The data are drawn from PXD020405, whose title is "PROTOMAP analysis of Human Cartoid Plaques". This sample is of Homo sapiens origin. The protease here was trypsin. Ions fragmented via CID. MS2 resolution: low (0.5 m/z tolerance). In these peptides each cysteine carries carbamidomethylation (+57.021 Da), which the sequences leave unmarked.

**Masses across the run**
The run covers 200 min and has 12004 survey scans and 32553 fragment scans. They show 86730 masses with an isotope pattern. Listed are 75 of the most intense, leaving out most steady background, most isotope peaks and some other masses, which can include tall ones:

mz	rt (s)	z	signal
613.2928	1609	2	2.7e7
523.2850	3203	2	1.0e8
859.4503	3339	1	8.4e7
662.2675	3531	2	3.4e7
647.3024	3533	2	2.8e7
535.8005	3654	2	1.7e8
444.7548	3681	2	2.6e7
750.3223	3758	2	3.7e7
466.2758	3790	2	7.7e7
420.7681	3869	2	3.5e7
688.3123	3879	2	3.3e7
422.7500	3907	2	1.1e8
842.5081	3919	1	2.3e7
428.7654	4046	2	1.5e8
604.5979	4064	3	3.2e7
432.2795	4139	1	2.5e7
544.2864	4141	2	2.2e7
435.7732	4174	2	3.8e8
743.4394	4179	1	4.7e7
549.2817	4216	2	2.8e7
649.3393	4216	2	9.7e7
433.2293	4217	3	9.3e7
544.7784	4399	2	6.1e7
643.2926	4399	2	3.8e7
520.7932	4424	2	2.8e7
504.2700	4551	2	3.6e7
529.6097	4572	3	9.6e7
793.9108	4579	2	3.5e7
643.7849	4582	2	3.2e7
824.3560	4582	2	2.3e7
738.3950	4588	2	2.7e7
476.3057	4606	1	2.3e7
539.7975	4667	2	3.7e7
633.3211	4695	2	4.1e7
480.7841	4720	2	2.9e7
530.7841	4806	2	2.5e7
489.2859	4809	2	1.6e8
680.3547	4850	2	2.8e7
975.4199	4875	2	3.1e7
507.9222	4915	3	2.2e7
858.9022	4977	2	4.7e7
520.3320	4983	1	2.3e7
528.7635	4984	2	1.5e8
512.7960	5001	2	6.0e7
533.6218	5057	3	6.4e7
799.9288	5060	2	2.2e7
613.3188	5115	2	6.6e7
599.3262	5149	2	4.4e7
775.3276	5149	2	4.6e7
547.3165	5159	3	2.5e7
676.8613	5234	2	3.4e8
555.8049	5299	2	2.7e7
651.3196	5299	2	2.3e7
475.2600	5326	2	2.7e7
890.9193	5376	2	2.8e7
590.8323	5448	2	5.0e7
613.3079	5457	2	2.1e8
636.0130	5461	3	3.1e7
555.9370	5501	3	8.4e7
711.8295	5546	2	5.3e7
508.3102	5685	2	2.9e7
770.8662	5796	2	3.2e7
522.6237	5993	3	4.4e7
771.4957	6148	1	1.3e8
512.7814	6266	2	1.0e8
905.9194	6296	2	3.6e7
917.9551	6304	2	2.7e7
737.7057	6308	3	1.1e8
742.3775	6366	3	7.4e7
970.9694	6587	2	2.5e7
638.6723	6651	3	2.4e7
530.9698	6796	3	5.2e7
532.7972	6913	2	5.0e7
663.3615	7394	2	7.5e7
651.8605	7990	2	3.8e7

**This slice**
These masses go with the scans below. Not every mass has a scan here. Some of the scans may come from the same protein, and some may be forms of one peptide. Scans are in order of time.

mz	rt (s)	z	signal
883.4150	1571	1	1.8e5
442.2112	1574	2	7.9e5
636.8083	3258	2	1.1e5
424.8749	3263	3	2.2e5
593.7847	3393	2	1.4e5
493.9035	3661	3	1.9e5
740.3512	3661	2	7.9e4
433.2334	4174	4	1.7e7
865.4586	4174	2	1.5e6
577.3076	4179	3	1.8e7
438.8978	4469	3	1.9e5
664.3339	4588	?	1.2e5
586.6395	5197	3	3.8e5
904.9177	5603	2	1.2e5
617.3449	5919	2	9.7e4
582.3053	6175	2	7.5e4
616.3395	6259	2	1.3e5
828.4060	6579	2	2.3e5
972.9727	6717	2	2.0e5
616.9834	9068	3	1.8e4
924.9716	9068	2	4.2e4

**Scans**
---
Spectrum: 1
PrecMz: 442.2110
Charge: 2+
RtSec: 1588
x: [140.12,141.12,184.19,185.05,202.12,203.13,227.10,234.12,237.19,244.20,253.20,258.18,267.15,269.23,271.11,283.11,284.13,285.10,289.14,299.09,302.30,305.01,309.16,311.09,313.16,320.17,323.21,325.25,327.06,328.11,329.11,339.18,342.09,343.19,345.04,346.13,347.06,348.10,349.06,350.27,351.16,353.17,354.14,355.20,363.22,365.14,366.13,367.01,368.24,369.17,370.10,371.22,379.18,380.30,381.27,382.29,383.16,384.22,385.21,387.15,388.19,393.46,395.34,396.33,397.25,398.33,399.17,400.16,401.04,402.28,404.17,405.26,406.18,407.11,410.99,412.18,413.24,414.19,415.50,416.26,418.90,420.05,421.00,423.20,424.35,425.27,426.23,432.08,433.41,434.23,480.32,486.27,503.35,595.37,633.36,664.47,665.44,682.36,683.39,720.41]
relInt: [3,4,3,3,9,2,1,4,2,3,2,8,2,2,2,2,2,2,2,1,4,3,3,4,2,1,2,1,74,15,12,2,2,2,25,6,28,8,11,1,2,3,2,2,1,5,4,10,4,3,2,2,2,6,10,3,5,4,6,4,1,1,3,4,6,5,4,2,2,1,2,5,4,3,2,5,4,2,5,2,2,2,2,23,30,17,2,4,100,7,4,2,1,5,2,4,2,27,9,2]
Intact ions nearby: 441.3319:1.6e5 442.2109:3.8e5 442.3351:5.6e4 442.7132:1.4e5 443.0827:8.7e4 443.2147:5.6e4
Best hit: SNSDVFSK
Match probability: 99%
Peak identities: 184.19 b2-H2O, 202.12 b2, 234.12 y2, 289.14 b3, 381.27 y3, 382.29 y3 iso1, 387.15 b4-NH3, 388.19 b4-NH3 iso1, 404.17 b4, 433.41 precursor-H2O^2, 480.32 y4, 486.27 b5-NH3, 595.37 y5, 682.36 y6, 683.39 y6 iso1

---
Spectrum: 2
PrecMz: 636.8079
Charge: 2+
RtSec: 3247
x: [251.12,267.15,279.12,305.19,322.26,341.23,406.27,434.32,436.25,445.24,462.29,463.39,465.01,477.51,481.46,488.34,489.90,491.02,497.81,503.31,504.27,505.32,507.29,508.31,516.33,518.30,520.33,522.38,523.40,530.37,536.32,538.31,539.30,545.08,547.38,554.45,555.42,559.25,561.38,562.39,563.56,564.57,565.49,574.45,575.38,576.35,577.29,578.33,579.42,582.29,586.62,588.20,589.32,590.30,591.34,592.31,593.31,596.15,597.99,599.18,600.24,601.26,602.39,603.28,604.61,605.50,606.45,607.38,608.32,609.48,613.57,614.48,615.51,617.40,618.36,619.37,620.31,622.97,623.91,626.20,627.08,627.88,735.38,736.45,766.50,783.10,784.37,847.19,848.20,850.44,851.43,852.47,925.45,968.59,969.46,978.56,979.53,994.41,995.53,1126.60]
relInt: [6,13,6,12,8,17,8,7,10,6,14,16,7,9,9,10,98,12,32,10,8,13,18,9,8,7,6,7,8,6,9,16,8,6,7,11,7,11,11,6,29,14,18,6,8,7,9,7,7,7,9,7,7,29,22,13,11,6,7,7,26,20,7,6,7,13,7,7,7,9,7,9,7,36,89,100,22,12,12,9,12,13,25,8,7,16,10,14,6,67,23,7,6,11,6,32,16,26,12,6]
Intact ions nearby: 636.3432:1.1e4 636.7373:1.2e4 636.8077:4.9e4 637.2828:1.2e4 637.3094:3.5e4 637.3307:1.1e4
Best hit: FFKDVESDSAK
Match probability: 99%
Peak identities: 267.15 a2, 305.19 y3, 406.27 b3-NH3, 489.90 y9^2, 507.29 y5, 520.33 b4-H2O, 538.31 b4, 563.56 y10^2, 619.37 b5-H2O, 627.88 precursor-H2O^2, 735.38 y7, 736.45 y7 iso1, 766.50 b6, 850.44 y8, 851.43 y8 iso1, 968.59 b8, 969.46 b8 iso1, 978.56 y9, 979.53 y9 iso1, 1126.60 b10

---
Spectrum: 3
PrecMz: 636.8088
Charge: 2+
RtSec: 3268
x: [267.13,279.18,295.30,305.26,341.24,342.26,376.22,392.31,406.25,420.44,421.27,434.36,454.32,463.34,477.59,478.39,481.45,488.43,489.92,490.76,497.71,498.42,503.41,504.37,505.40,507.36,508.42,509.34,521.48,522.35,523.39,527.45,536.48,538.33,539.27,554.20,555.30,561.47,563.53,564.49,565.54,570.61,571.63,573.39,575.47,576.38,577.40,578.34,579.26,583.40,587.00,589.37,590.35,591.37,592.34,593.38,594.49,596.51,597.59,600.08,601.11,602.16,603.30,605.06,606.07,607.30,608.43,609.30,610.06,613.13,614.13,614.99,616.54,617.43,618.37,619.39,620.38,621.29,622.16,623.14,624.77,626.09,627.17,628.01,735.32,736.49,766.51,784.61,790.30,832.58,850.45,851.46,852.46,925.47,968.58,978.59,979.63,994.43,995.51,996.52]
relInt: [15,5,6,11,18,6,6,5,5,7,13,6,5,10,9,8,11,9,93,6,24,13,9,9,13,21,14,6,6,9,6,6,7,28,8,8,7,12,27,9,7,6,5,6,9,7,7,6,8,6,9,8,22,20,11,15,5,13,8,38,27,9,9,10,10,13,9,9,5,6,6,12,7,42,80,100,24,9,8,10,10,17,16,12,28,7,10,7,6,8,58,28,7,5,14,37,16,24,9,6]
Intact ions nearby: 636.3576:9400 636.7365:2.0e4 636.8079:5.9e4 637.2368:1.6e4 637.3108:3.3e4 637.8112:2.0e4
The same precursor as scan 2 and at about the same time. The peaks in common include scan 2's b8, y3, y5, y7, y8, y9, y9^2 and y10^2.
Best hit: FFKDVESDSAK
Match probability: 99%
Peak identities: 295.30 b2, 305.26 y3, 406.25 b3-NH3, 420.44 y4, 489.92 y9^2, 507.36 y5, 538.33 b4, 539.27 b4 iso1, 563.53 y10^2, 619.39 b5-H2O, 735.32 y7, 736.49 y7 iso1, 766.51 b6, 850.45 y8, 851.46 y8 iso1, 968.58 b8, 978.59 y9, 979.63 y9 iso1

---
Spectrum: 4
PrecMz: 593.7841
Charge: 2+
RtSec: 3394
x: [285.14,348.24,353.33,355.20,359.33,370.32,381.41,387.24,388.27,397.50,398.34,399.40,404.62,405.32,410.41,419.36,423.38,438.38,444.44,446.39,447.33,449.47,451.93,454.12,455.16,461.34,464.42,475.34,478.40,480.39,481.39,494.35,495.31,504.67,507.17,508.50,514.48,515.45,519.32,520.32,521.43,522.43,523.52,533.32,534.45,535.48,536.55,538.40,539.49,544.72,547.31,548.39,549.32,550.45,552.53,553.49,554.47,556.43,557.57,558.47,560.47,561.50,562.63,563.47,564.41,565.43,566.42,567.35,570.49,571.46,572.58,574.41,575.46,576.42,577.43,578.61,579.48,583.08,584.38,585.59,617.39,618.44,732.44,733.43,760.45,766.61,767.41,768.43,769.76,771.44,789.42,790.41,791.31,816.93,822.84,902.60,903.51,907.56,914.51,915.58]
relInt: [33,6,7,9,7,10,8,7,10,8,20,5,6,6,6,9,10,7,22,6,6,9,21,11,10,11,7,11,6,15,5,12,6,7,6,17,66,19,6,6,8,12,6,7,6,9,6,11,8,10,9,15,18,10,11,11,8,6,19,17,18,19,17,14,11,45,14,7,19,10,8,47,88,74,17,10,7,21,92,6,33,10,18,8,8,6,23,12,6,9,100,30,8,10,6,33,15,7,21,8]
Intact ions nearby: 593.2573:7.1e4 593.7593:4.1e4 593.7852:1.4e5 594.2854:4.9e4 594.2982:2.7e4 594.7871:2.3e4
Best hit: GNIIGDGPQCR
Match probability: 99%
Peak identities: 285.14 b3, 370.32 a4, 381.41 b4-NH3, 398.34 b4, 399.40 b4 iso1, 438.38 b5-NH3, 451.93 y8^2, 508.50 y9^2, 560.47 y4, 565.43 y10^2, 570.49 b6, 584.38 precursor-H2O^2, 617.39 y5, 618.44 y5 iso1, 732.44 y6, 733.43 y6 iso1, 771.44 y7-H2O, 789.42 y7, 790.41 y7 iso1, 902.60 y8, 903.51 y8 iso1

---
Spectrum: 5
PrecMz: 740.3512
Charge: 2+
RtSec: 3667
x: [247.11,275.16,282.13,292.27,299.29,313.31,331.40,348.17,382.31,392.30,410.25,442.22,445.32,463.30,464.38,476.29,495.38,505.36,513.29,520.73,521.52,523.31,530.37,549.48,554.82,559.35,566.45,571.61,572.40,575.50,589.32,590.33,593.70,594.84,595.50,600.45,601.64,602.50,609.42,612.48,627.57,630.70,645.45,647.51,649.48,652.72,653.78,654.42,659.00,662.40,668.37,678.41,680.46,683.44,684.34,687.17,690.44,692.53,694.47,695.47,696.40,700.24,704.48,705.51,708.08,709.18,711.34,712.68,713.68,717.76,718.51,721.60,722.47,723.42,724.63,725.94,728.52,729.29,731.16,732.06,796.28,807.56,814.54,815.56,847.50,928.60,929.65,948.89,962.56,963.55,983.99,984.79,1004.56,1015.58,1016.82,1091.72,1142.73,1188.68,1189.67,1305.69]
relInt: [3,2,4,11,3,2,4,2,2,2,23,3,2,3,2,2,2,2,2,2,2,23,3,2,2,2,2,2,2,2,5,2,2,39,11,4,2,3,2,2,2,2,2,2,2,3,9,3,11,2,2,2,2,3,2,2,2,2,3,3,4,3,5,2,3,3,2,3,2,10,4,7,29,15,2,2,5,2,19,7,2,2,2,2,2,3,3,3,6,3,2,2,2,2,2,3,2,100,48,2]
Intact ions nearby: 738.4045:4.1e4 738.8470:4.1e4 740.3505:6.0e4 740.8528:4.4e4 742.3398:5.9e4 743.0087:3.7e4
Best hit: YKPES[Formyl]EELTAER
Match probability: 90%
Peak identities: 292.27 b2, 476.29 y4, 594.84 y10^2, 653.78 b11^2, 659.00 y11^2, 731.16 precursor-H2O^2, 962.56 y8, 963.55 y8 iso1, 1091.72 y9, 1188.68 y10, 1189.67 y10 iso1

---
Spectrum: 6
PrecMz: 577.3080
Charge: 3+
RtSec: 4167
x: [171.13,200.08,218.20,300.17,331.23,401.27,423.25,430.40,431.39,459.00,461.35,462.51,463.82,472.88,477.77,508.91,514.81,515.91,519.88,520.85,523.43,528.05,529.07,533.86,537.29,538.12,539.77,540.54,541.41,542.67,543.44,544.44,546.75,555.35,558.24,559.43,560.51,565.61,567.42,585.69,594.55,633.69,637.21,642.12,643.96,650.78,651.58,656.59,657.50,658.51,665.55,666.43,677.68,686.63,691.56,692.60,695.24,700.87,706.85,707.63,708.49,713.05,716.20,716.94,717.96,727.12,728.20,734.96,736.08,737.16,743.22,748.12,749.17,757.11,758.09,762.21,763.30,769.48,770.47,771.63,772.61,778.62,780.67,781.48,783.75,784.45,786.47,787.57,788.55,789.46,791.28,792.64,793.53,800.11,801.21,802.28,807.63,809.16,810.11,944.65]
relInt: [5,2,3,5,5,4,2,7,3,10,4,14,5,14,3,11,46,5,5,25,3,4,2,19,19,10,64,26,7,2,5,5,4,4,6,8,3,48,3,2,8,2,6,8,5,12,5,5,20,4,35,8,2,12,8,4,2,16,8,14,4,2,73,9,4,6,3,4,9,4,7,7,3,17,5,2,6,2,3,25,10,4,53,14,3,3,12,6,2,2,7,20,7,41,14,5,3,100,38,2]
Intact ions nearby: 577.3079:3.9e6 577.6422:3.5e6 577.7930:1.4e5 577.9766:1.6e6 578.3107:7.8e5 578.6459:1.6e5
Best hit: LGETYKDHENIVIAK
Match probability: 99%
Peak identities: 171.13 b2, 218.20 y2, 300.17 b3, 331.23 y3, 401.27 b4, 430.40 y4, 431.39 y4 iso1, 462.51 y8^2, 472.88 b8^2, 520.85 y13^3, 537.29 b9^2, 539.77 y14^3, 543.44 y5, 650.78 b11^2, 657.50 y6, 658.51 y6 iso1, 665.55 y11^2, 691.56 b12-H2O^2, 716.20 y12^2, 757.11 b13^2, 771.63 y13-H2O^2, 780.67 y13^2, 786.47 y7, 787.57 y7 iso1, 792.64 b14^2, 800.11 y14-H2O^2, 809.16 y14^2

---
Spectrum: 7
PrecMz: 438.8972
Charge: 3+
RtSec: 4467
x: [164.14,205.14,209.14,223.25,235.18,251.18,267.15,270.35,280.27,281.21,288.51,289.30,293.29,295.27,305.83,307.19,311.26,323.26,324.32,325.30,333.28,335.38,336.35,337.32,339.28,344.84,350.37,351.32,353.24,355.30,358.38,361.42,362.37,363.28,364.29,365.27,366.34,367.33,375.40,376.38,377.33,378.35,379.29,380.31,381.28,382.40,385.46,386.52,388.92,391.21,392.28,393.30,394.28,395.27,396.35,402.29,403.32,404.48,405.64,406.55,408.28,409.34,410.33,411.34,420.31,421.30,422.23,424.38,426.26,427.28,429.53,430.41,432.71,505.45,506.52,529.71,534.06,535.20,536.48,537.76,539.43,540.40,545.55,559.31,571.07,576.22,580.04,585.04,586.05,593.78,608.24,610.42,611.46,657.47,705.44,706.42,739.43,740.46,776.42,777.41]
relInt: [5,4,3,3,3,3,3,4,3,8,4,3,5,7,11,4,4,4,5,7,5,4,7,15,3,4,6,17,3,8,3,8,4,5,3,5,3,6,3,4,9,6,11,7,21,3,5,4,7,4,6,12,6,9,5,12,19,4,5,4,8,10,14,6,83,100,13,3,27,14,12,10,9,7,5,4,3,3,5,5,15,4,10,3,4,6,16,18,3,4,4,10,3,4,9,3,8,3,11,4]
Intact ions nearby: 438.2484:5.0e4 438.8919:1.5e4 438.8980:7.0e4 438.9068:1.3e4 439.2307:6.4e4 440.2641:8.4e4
Best hit: KS[Formyl]NFAEALAAHK
Match probability: 65%
Alternatives: K[Formyl]SNFAEALAAHK, 15%; [Formyl]-KSNFAEALAAHK, 10%
The site of the modification is ambiguous.
Peak identities under the best match: 305.83 y6^2, 337.32 y3-H2O, 355.30 y3, 409.34 y4-NH3, 426.26 y4, 539.43 y5, 540.40 y5 iso1, 585.04 b11^2 or y11-H2O^2, 610.42 y6, 611.46 y6 iso1, 705.44 b6, 706.42 b6 iso1, 739.43 y7, 740.46 y7 iso1, 776.42 b7, 777.41 b7 iso1

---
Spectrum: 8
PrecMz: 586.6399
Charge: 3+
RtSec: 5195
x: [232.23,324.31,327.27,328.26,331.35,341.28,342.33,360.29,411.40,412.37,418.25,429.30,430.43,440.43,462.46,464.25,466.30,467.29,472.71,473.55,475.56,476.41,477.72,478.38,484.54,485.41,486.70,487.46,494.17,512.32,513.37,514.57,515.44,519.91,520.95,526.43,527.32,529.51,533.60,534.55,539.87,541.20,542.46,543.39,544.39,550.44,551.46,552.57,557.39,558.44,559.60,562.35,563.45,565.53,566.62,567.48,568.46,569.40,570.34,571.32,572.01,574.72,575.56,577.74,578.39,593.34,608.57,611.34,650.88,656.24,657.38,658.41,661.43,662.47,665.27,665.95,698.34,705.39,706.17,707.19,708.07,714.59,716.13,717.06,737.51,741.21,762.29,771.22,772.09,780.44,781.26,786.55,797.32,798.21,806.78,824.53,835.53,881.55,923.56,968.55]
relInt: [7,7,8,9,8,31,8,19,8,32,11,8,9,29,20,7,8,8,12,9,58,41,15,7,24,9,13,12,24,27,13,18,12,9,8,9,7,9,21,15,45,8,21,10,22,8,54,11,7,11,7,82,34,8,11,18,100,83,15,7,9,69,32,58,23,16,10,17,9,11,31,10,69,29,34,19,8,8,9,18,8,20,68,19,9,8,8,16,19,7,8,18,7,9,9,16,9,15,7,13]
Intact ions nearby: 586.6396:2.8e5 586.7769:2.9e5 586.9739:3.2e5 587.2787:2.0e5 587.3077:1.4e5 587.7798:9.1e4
Compared with scan 6, the neutral mass is about 28.00 Da heavier. Shared peaks include scan 6's y3, y4, y6, y7, y8^2, y12^2, y13^2 and y14^3. Shifted by that mass, divided by the ion's charge: scan 6's b3 to 328.26, b4 to 429.30, b8^2 to 486.70, b9^2 to 551.46.
Best hit: [Formyl]-LGETYKDHENIVIAK
Match probability: 85%
Peak identities: 328.26 b3, 331.35 y3, 412.37 y4-H2O, 418.25 b7^2, 429.30 b4, 430.43 y4, 462.46 y8^2, 486.70 b8^2, 519.91 y9^2, 539.87 y14^3, 551.46 b9^2, 608.57 b10^2, 657.38 y6, 658.41 y6 iso1, 665.27 y11^2 or b11^2, 705.39 b12-H2O^2, 714.59 b12^2, 716.13 y12^2, 780.44 y13^2, 786.55 y7, 835.53 b7, 923.56 y8

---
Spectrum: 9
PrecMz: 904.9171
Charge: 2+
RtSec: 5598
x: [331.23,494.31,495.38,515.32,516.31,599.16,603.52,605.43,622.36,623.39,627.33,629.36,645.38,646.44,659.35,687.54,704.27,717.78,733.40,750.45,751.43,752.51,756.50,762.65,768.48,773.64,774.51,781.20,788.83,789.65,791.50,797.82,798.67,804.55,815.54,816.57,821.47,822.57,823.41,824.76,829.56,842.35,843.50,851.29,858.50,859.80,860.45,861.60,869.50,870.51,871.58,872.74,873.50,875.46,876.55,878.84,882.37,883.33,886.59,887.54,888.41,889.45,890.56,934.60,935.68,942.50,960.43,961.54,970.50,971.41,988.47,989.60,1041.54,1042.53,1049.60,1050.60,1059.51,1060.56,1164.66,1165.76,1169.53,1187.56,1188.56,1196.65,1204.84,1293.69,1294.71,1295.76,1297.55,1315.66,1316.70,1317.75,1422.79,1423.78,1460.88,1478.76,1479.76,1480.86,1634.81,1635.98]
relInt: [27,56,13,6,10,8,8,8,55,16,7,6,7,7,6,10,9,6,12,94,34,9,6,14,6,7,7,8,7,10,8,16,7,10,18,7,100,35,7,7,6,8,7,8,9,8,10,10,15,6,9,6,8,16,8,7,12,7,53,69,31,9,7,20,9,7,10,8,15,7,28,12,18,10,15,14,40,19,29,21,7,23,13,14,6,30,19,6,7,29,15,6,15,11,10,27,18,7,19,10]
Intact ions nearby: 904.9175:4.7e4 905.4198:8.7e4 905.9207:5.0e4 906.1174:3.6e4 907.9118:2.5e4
Best hit: VDATEES[Formyl]DLAQQYGVR
Match probability: 90%
Peak identities: 331.23 y3, 494.31 y4, 495.38 y4 iso1, 516.31 b5, 605.43 y5-NH3, 622.36 y5, 623.39 y5 iso1, 627.33 b6-H2O, 645.38 b6, 733.40 y6-NH3, 750.45 y6, 751.43 y6 iso1, 762.65 y13^2, 804.55 y7-NH3, 821.47 y7, 822.57 y7 iso1, 875.46 b8, 876.55 b8 iso1, 934.60 y8, 935.68 y8 iso1, 960.43 a9, 970.50 b9-H2O, 971.41 b9-H2O iso1, 988.47 b9, 989.60 b9 iso1, 1041.54 b10-H2O, 1042.53 b10-H2O iso1, 1049.60 y9, 1059.51 b10, 1060.56 b10 iso1, 1164.66 y10, 1165.76 y10 iso1, 1169.53 b11-H2O, 1187.56 b11, 1188.56 b11 iso1, 1293.69 y11, 1294.71 y11 iso1, 1297.55 b12-H2O, 1315.66 b12, 1316.70 b12 iso1, 1422.79 y12, 1423.78 y12 iso1, 1478.76 b13, 1479.76 b13 iso1, 1634.81 b15, 1635.98 b15 iso1

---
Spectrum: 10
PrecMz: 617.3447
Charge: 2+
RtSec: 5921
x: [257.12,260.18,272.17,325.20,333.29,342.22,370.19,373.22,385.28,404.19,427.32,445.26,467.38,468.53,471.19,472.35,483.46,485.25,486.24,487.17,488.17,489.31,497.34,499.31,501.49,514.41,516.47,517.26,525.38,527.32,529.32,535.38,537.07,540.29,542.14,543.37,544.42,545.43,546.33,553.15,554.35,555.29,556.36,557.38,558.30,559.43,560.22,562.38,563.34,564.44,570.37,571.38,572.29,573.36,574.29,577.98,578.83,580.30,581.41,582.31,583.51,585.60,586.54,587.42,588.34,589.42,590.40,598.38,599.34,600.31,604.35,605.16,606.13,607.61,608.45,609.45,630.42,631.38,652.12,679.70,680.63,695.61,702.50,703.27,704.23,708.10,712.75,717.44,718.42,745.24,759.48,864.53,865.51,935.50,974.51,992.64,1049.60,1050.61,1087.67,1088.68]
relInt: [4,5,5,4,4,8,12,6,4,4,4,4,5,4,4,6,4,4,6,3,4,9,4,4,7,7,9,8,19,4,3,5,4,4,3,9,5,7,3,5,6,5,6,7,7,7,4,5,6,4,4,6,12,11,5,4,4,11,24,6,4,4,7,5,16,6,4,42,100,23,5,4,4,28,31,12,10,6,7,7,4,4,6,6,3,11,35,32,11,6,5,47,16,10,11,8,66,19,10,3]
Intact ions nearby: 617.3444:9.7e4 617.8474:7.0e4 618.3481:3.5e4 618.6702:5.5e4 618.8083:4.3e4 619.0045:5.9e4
Best hit: AIGGAFSEQILK
Match probability: 99%
Peak identities: 260.18 y2, 342.22 a5, 370.19 b5, 373.22 y3, 489.31 a6, 499.31 b6-H2O, 501.49 y4, 516.47 y10-H2O^2, 525.38 y10^2, 604.35 b7, 608.45 precursor-H2O^2, 630.42 y5, 631.38 y5 iso1, 717.44 y6, 718.42 y6 iso1, 864.53 y7, 865.51 y7 iso1, 935.50 y8, 974.51 b10, 992.64 y9, 1049.60 y10, 1050.61 y10 iso1, 1087.67 b11, 1088.68 b11 iso1

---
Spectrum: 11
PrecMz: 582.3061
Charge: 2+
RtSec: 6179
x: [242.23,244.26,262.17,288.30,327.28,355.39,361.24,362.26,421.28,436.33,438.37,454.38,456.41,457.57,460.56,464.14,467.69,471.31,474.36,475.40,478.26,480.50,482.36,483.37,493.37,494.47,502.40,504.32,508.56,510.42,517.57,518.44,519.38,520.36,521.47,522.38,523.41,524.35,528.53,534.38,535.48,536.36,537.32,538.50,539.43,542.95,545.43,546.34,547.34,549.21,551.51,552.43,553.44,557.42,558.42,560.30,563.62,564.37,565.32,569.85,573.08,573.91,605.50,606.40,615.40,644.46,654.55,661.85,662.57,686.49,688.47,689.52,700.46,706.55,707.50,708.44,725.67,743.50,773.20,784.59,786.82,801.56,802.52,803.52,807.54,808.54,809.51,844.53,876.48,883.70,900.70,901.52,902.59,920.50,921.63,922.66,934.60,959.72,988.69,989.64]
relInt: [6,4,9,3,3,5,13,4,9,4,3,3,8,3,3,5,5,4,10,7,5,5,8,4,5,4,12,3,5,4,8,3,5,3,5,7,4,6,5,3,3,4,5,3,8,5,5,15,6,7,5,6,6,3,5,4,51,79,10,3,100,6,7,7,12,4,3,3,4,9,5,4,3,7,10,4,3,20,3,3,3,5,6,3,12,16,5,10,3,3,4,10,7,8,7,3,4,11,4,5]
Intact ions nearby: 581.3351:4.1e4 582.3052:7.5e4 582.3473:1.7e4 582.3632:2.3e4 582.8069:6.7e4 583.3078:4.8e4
Best hit: GFDTGALDVIR
Match probability: 99%
Peak identities: 288.30 y2, 421.28 b4, 478.26 b5, 502.40 y4, 549.21 b6, 573.08 precursor-H2O^2, 615.40 y5, 644.46 b7-H2O, 686.49 y6, 743.50 y7, 844.53 y8, 876.48 b9, 959.72 y9, 989.64 b10

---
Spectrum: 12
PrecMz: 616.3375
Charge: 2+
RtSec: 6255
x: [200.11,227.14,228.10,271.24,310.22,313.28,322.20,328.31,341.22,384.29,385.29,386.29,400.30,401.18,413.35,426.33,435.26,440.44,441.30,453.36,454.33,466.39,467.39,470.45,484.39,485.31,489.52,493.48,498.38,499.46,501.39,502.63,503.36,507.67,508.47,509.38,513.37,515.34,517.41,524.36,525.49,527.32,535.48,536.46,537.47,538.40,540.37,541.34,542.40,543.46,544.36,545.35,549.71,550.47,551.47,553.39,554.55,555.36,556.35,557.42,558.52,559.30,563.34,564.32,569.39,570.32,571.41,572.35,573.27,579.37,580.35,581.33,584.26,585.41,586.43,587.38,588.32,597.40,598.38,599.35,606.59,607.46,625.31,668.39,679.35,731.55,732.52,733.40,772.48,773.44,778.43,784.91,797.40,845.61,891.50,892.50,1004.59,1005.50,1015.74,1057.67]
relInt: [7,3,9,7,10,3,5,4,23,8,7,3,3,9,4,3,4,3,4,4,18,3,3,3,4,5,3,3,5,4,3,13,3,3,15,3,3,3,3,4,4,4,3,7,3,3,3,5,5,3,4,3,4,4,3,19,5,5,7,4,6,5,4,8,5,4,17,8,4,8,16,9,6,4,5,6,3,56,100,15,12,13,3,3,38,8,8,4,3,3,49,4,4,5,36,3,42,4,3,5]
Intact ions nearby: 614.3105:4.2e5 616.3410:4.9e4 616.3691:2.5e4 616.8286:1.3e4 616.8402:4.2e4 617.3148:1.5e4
Best hit: NILLVDEIM[Oxidation]R
Match probability: 99%
Peak identities: 200.11 a2, 228.10 b2, 313.28 a3, 322.20 y2, 341.22 b3, 426.33 a4, 435.26 y3, 454.33 b4, 535.48 b5-H2O, 536.46 b5-NH3, 537.47 b5-NH3 iso1, 553.39 b5, 554.55 b5 iso1, 564.32 y4, 607.46 precursor-H2O^2, 668.39 b6, 679.35 y5, 778.43 y6, 797.40 b7, 891.50 y7, 1004.59 y8, 1005.50 y8 iso1, 1057.67 b9

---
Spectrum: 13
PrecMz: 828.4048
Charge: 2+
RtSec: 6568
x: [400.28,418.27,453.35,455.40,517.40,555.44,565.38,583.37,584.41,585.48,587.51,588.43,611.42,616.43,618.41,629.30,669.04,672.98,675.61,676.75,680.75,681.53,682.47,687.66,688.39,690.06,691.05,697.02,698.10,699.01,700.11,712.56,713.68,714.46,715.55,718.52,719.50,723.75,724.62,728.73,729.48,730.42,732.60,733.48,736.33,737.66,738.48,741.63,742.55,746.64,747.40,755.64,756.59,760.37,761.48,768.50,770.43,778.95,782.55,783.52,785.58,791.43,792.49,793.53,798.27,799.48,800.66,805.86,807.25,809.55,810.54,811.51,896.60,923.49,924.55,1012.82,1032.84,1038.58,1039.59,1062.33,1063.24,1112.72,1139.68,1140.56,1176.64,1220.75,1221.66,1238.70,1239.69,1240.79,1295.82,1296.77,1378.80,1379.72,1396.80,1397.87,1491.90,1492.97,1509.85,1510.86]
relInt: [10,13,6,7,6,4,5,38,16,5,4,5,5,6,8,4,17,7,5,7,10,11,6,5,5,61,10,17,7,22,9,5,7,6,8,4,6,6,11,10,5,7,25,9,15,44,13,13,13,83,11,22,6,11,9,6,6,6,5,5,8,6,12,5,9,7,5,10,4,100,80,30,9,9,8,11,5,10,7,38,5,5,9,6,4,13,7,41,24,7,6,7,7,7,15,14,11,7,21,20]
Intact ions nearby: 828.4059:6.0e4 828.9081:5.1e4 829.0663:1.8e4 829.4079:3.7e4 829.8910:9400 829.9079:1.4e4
Best hit: LFHTNFYDTVGTIQ
Match probability: 99%
Peak identities: 400.28 y4-H2O, 418.27 y4, 517.40 y5, 618.41 y6, 715.55 y7-H2O, 732.60 a6, 755.64 b13^2, 760.37 b6, 896.60 y8, 923.49 b7, 1038.58 b8, 1039.59 b8 iso1, 1139.68 b9, 1220.75 b10-H2O, 1238.70 b10, 1239.69 b10 iso1, 1295.82 b11, 1379.72 b12-NH3, 1396.80 b12, 1397.87 b12 iso1, 1491.90 b13-H2O, 1492.97 b13-H2O iso1, 1509.85 b13, 1510.86 b13 iso1

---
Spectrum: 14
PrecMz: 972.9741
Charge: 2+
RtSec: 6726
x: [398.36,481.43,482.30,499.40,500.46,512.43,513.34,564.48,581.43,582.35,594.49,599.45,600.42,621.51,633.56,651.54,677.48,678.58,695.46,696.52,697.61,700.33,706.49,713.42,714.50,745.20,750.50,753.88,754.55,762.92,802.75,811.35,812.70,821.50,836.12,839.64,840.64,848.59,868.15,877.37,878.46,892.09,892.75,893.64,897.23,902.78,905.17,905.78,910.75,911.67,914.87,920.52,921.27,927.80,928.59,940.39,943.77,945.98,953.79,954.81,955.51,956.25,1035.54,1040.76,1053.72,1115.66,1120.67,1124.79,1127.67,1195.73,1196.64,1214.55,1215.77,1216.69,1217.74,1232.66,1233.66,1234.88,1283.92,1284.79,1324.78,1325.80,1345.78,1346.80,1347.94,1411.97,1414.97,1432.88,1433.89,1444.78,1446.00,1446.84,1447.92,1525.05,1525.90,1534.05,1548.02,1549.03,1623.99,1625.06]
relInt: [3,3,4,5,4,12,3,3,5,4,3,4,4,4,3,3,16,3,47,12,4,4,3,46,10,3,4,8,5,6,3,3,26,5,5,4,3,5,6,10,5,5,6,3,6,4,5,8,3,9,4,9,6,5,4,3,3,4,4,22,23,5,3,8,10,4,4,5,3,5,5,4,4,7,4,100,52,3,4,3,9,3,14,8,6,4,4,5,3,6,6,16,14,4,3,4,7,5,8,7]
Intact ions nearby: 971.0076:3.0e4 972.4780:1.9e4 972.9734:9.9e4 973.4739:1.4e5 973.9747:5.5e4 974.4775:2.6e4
Best hit: TGPAATTLPDGAAAESLVESS
Match probability: 99%
Peak identities: 398.36 b5, 481.43 b6-H2O, 499.40 b6, 621.51 y6, 695.46 b8-H2O, 696.52 b8-H2O iso1, 713.42 b8, 714.50 b8 iso1, 750.50 y7, 821.50 y8, 1035.54 b12-H2O, 1053.72 b12, 1124.79 b13, 1195.73 b14, 1232.66 y13, 1233.66 y13 iso1, 1324.78 b15, 1325.80 b15 iso1, 1345.78 y14, 1346.80 y14 iso1, 1446.84 y15, 1447.92 y15 iso1, 1623.99 b18, 1625.06 b18 iso1

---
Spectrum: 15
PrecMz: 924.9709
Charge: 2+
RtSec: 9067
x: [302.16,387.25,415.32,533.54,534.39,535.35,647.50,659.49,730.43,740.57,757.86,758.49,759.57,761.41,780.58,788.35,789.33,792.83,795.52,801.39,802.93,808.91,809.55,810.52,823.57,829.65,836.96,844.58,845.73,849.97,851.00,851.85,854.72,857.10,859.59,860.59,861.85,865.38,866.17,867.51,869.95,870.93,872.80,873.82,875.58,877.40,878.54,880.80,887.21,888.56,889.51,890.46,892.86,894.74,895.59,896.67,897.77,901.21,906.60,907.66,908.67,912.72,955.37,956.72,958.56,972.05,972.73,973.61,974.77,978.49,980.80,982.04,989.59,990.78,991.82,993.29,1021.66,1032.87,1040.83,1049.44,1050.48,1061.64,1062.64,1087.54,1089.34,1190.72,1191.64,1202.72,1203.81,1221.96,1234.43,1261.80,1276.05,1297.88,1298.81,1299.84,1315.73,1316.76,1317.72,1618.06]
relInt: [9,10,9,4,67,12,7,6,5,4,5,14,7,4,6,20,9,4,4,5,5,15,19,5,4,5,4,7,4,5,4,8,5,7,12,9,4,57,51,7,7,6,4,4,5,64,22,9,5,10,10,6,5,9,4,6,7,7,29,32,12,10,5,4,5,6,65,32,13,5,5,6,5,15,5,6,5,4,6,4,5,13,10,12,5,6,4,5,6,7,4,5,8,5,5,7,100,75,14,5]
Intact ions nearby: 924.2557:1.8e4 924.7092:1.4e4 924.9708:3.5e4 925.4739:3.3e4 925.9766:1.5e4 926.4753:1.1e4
Best hit: QFLQAAEAIDDIPFGIT
Match probability: 99%
Peak identities: 534.39 y5, 535.35 y5 iso1, 647.50 y6, 659.49 b6, 788.35 b7, 789.33 b7 iso1, 859.59 b8, 877.40 y8, 878.54 y8 iso1, 972.73 b9, 973.61 b9 iso1, 990.78 y9, 991.82 y9 iso1, 1061.64 y10, 1062.64 y10 iso1, 1087.54 b10, 1190.72 y11, 1191.64 y11 iso1, 1202.72 b11, 1261.80 y12, 1298.81 b12-NH3, 1315.73 b12, 1316.76 b12 iso1

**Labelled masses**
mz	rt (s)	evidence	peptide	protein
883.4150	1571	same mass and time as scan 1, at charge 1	SNSDVFSK	P4HB
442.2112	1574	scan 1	SNSDVFSK	P4HB
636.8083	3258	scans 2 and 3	FFKDVESDSAK	P4HB
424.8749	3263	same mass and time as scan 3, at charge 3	FFKDVESDSAK	P4HB
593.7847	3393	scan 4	GNIIGDGPQCR	KPNA3 (or a close relative)
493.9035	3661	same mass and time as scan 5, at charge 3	YKPES[Formyl]EELTAER	P4HB
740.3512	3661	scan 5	YKPES[Formyl]EELTAER	P4HB
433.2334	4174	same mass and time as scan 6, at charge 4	LGETYKDHENIVIAK	P4HB
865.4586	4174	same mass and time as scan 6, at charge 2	LGETYKDHENIVIAK	P4HB
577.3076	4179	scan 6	LGETYKDHENIVIAK	P4HB
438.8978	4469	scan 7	KS[Formyl]NFAEALAAHK (site uncertain)	P4HB
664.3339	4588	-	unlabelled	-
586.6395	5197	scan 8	[Formyl]-LGETYKDHENIVIAK	P4HB
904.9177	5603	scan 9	VDATEES[Formyl]DLAQQYGVR	P4HB
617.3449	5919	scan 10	AIGGAFSEQILK	ME1
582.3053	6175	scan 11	GFDTGALDVIR	RO60
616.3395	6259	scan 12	NILLVDEIM[Oxidation]R	CCT6A (or a close relative)
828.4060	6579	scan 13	LFHTNFYDTVGTIQ	SERPINA4
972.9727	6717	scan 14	TGPAATTLPDGAAAESLVESS	P4HB
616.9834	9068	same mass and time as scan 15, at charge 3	QFLQAAEAIDDIPFGIT	P4HB
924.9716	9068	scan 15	QFLQAAEAIDDIPFGIT	P4HB

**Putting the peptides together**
- Scans 1, 2, 3, 5, 6, 7, 8, 9, 14 and 15: 8 peptides of Protein disulfide-isomerase (P4HB, P07237). These scans cover residues 31-42, 82-97, 133-153, 160-195, 327-338 and 410-424 of its 508 residues.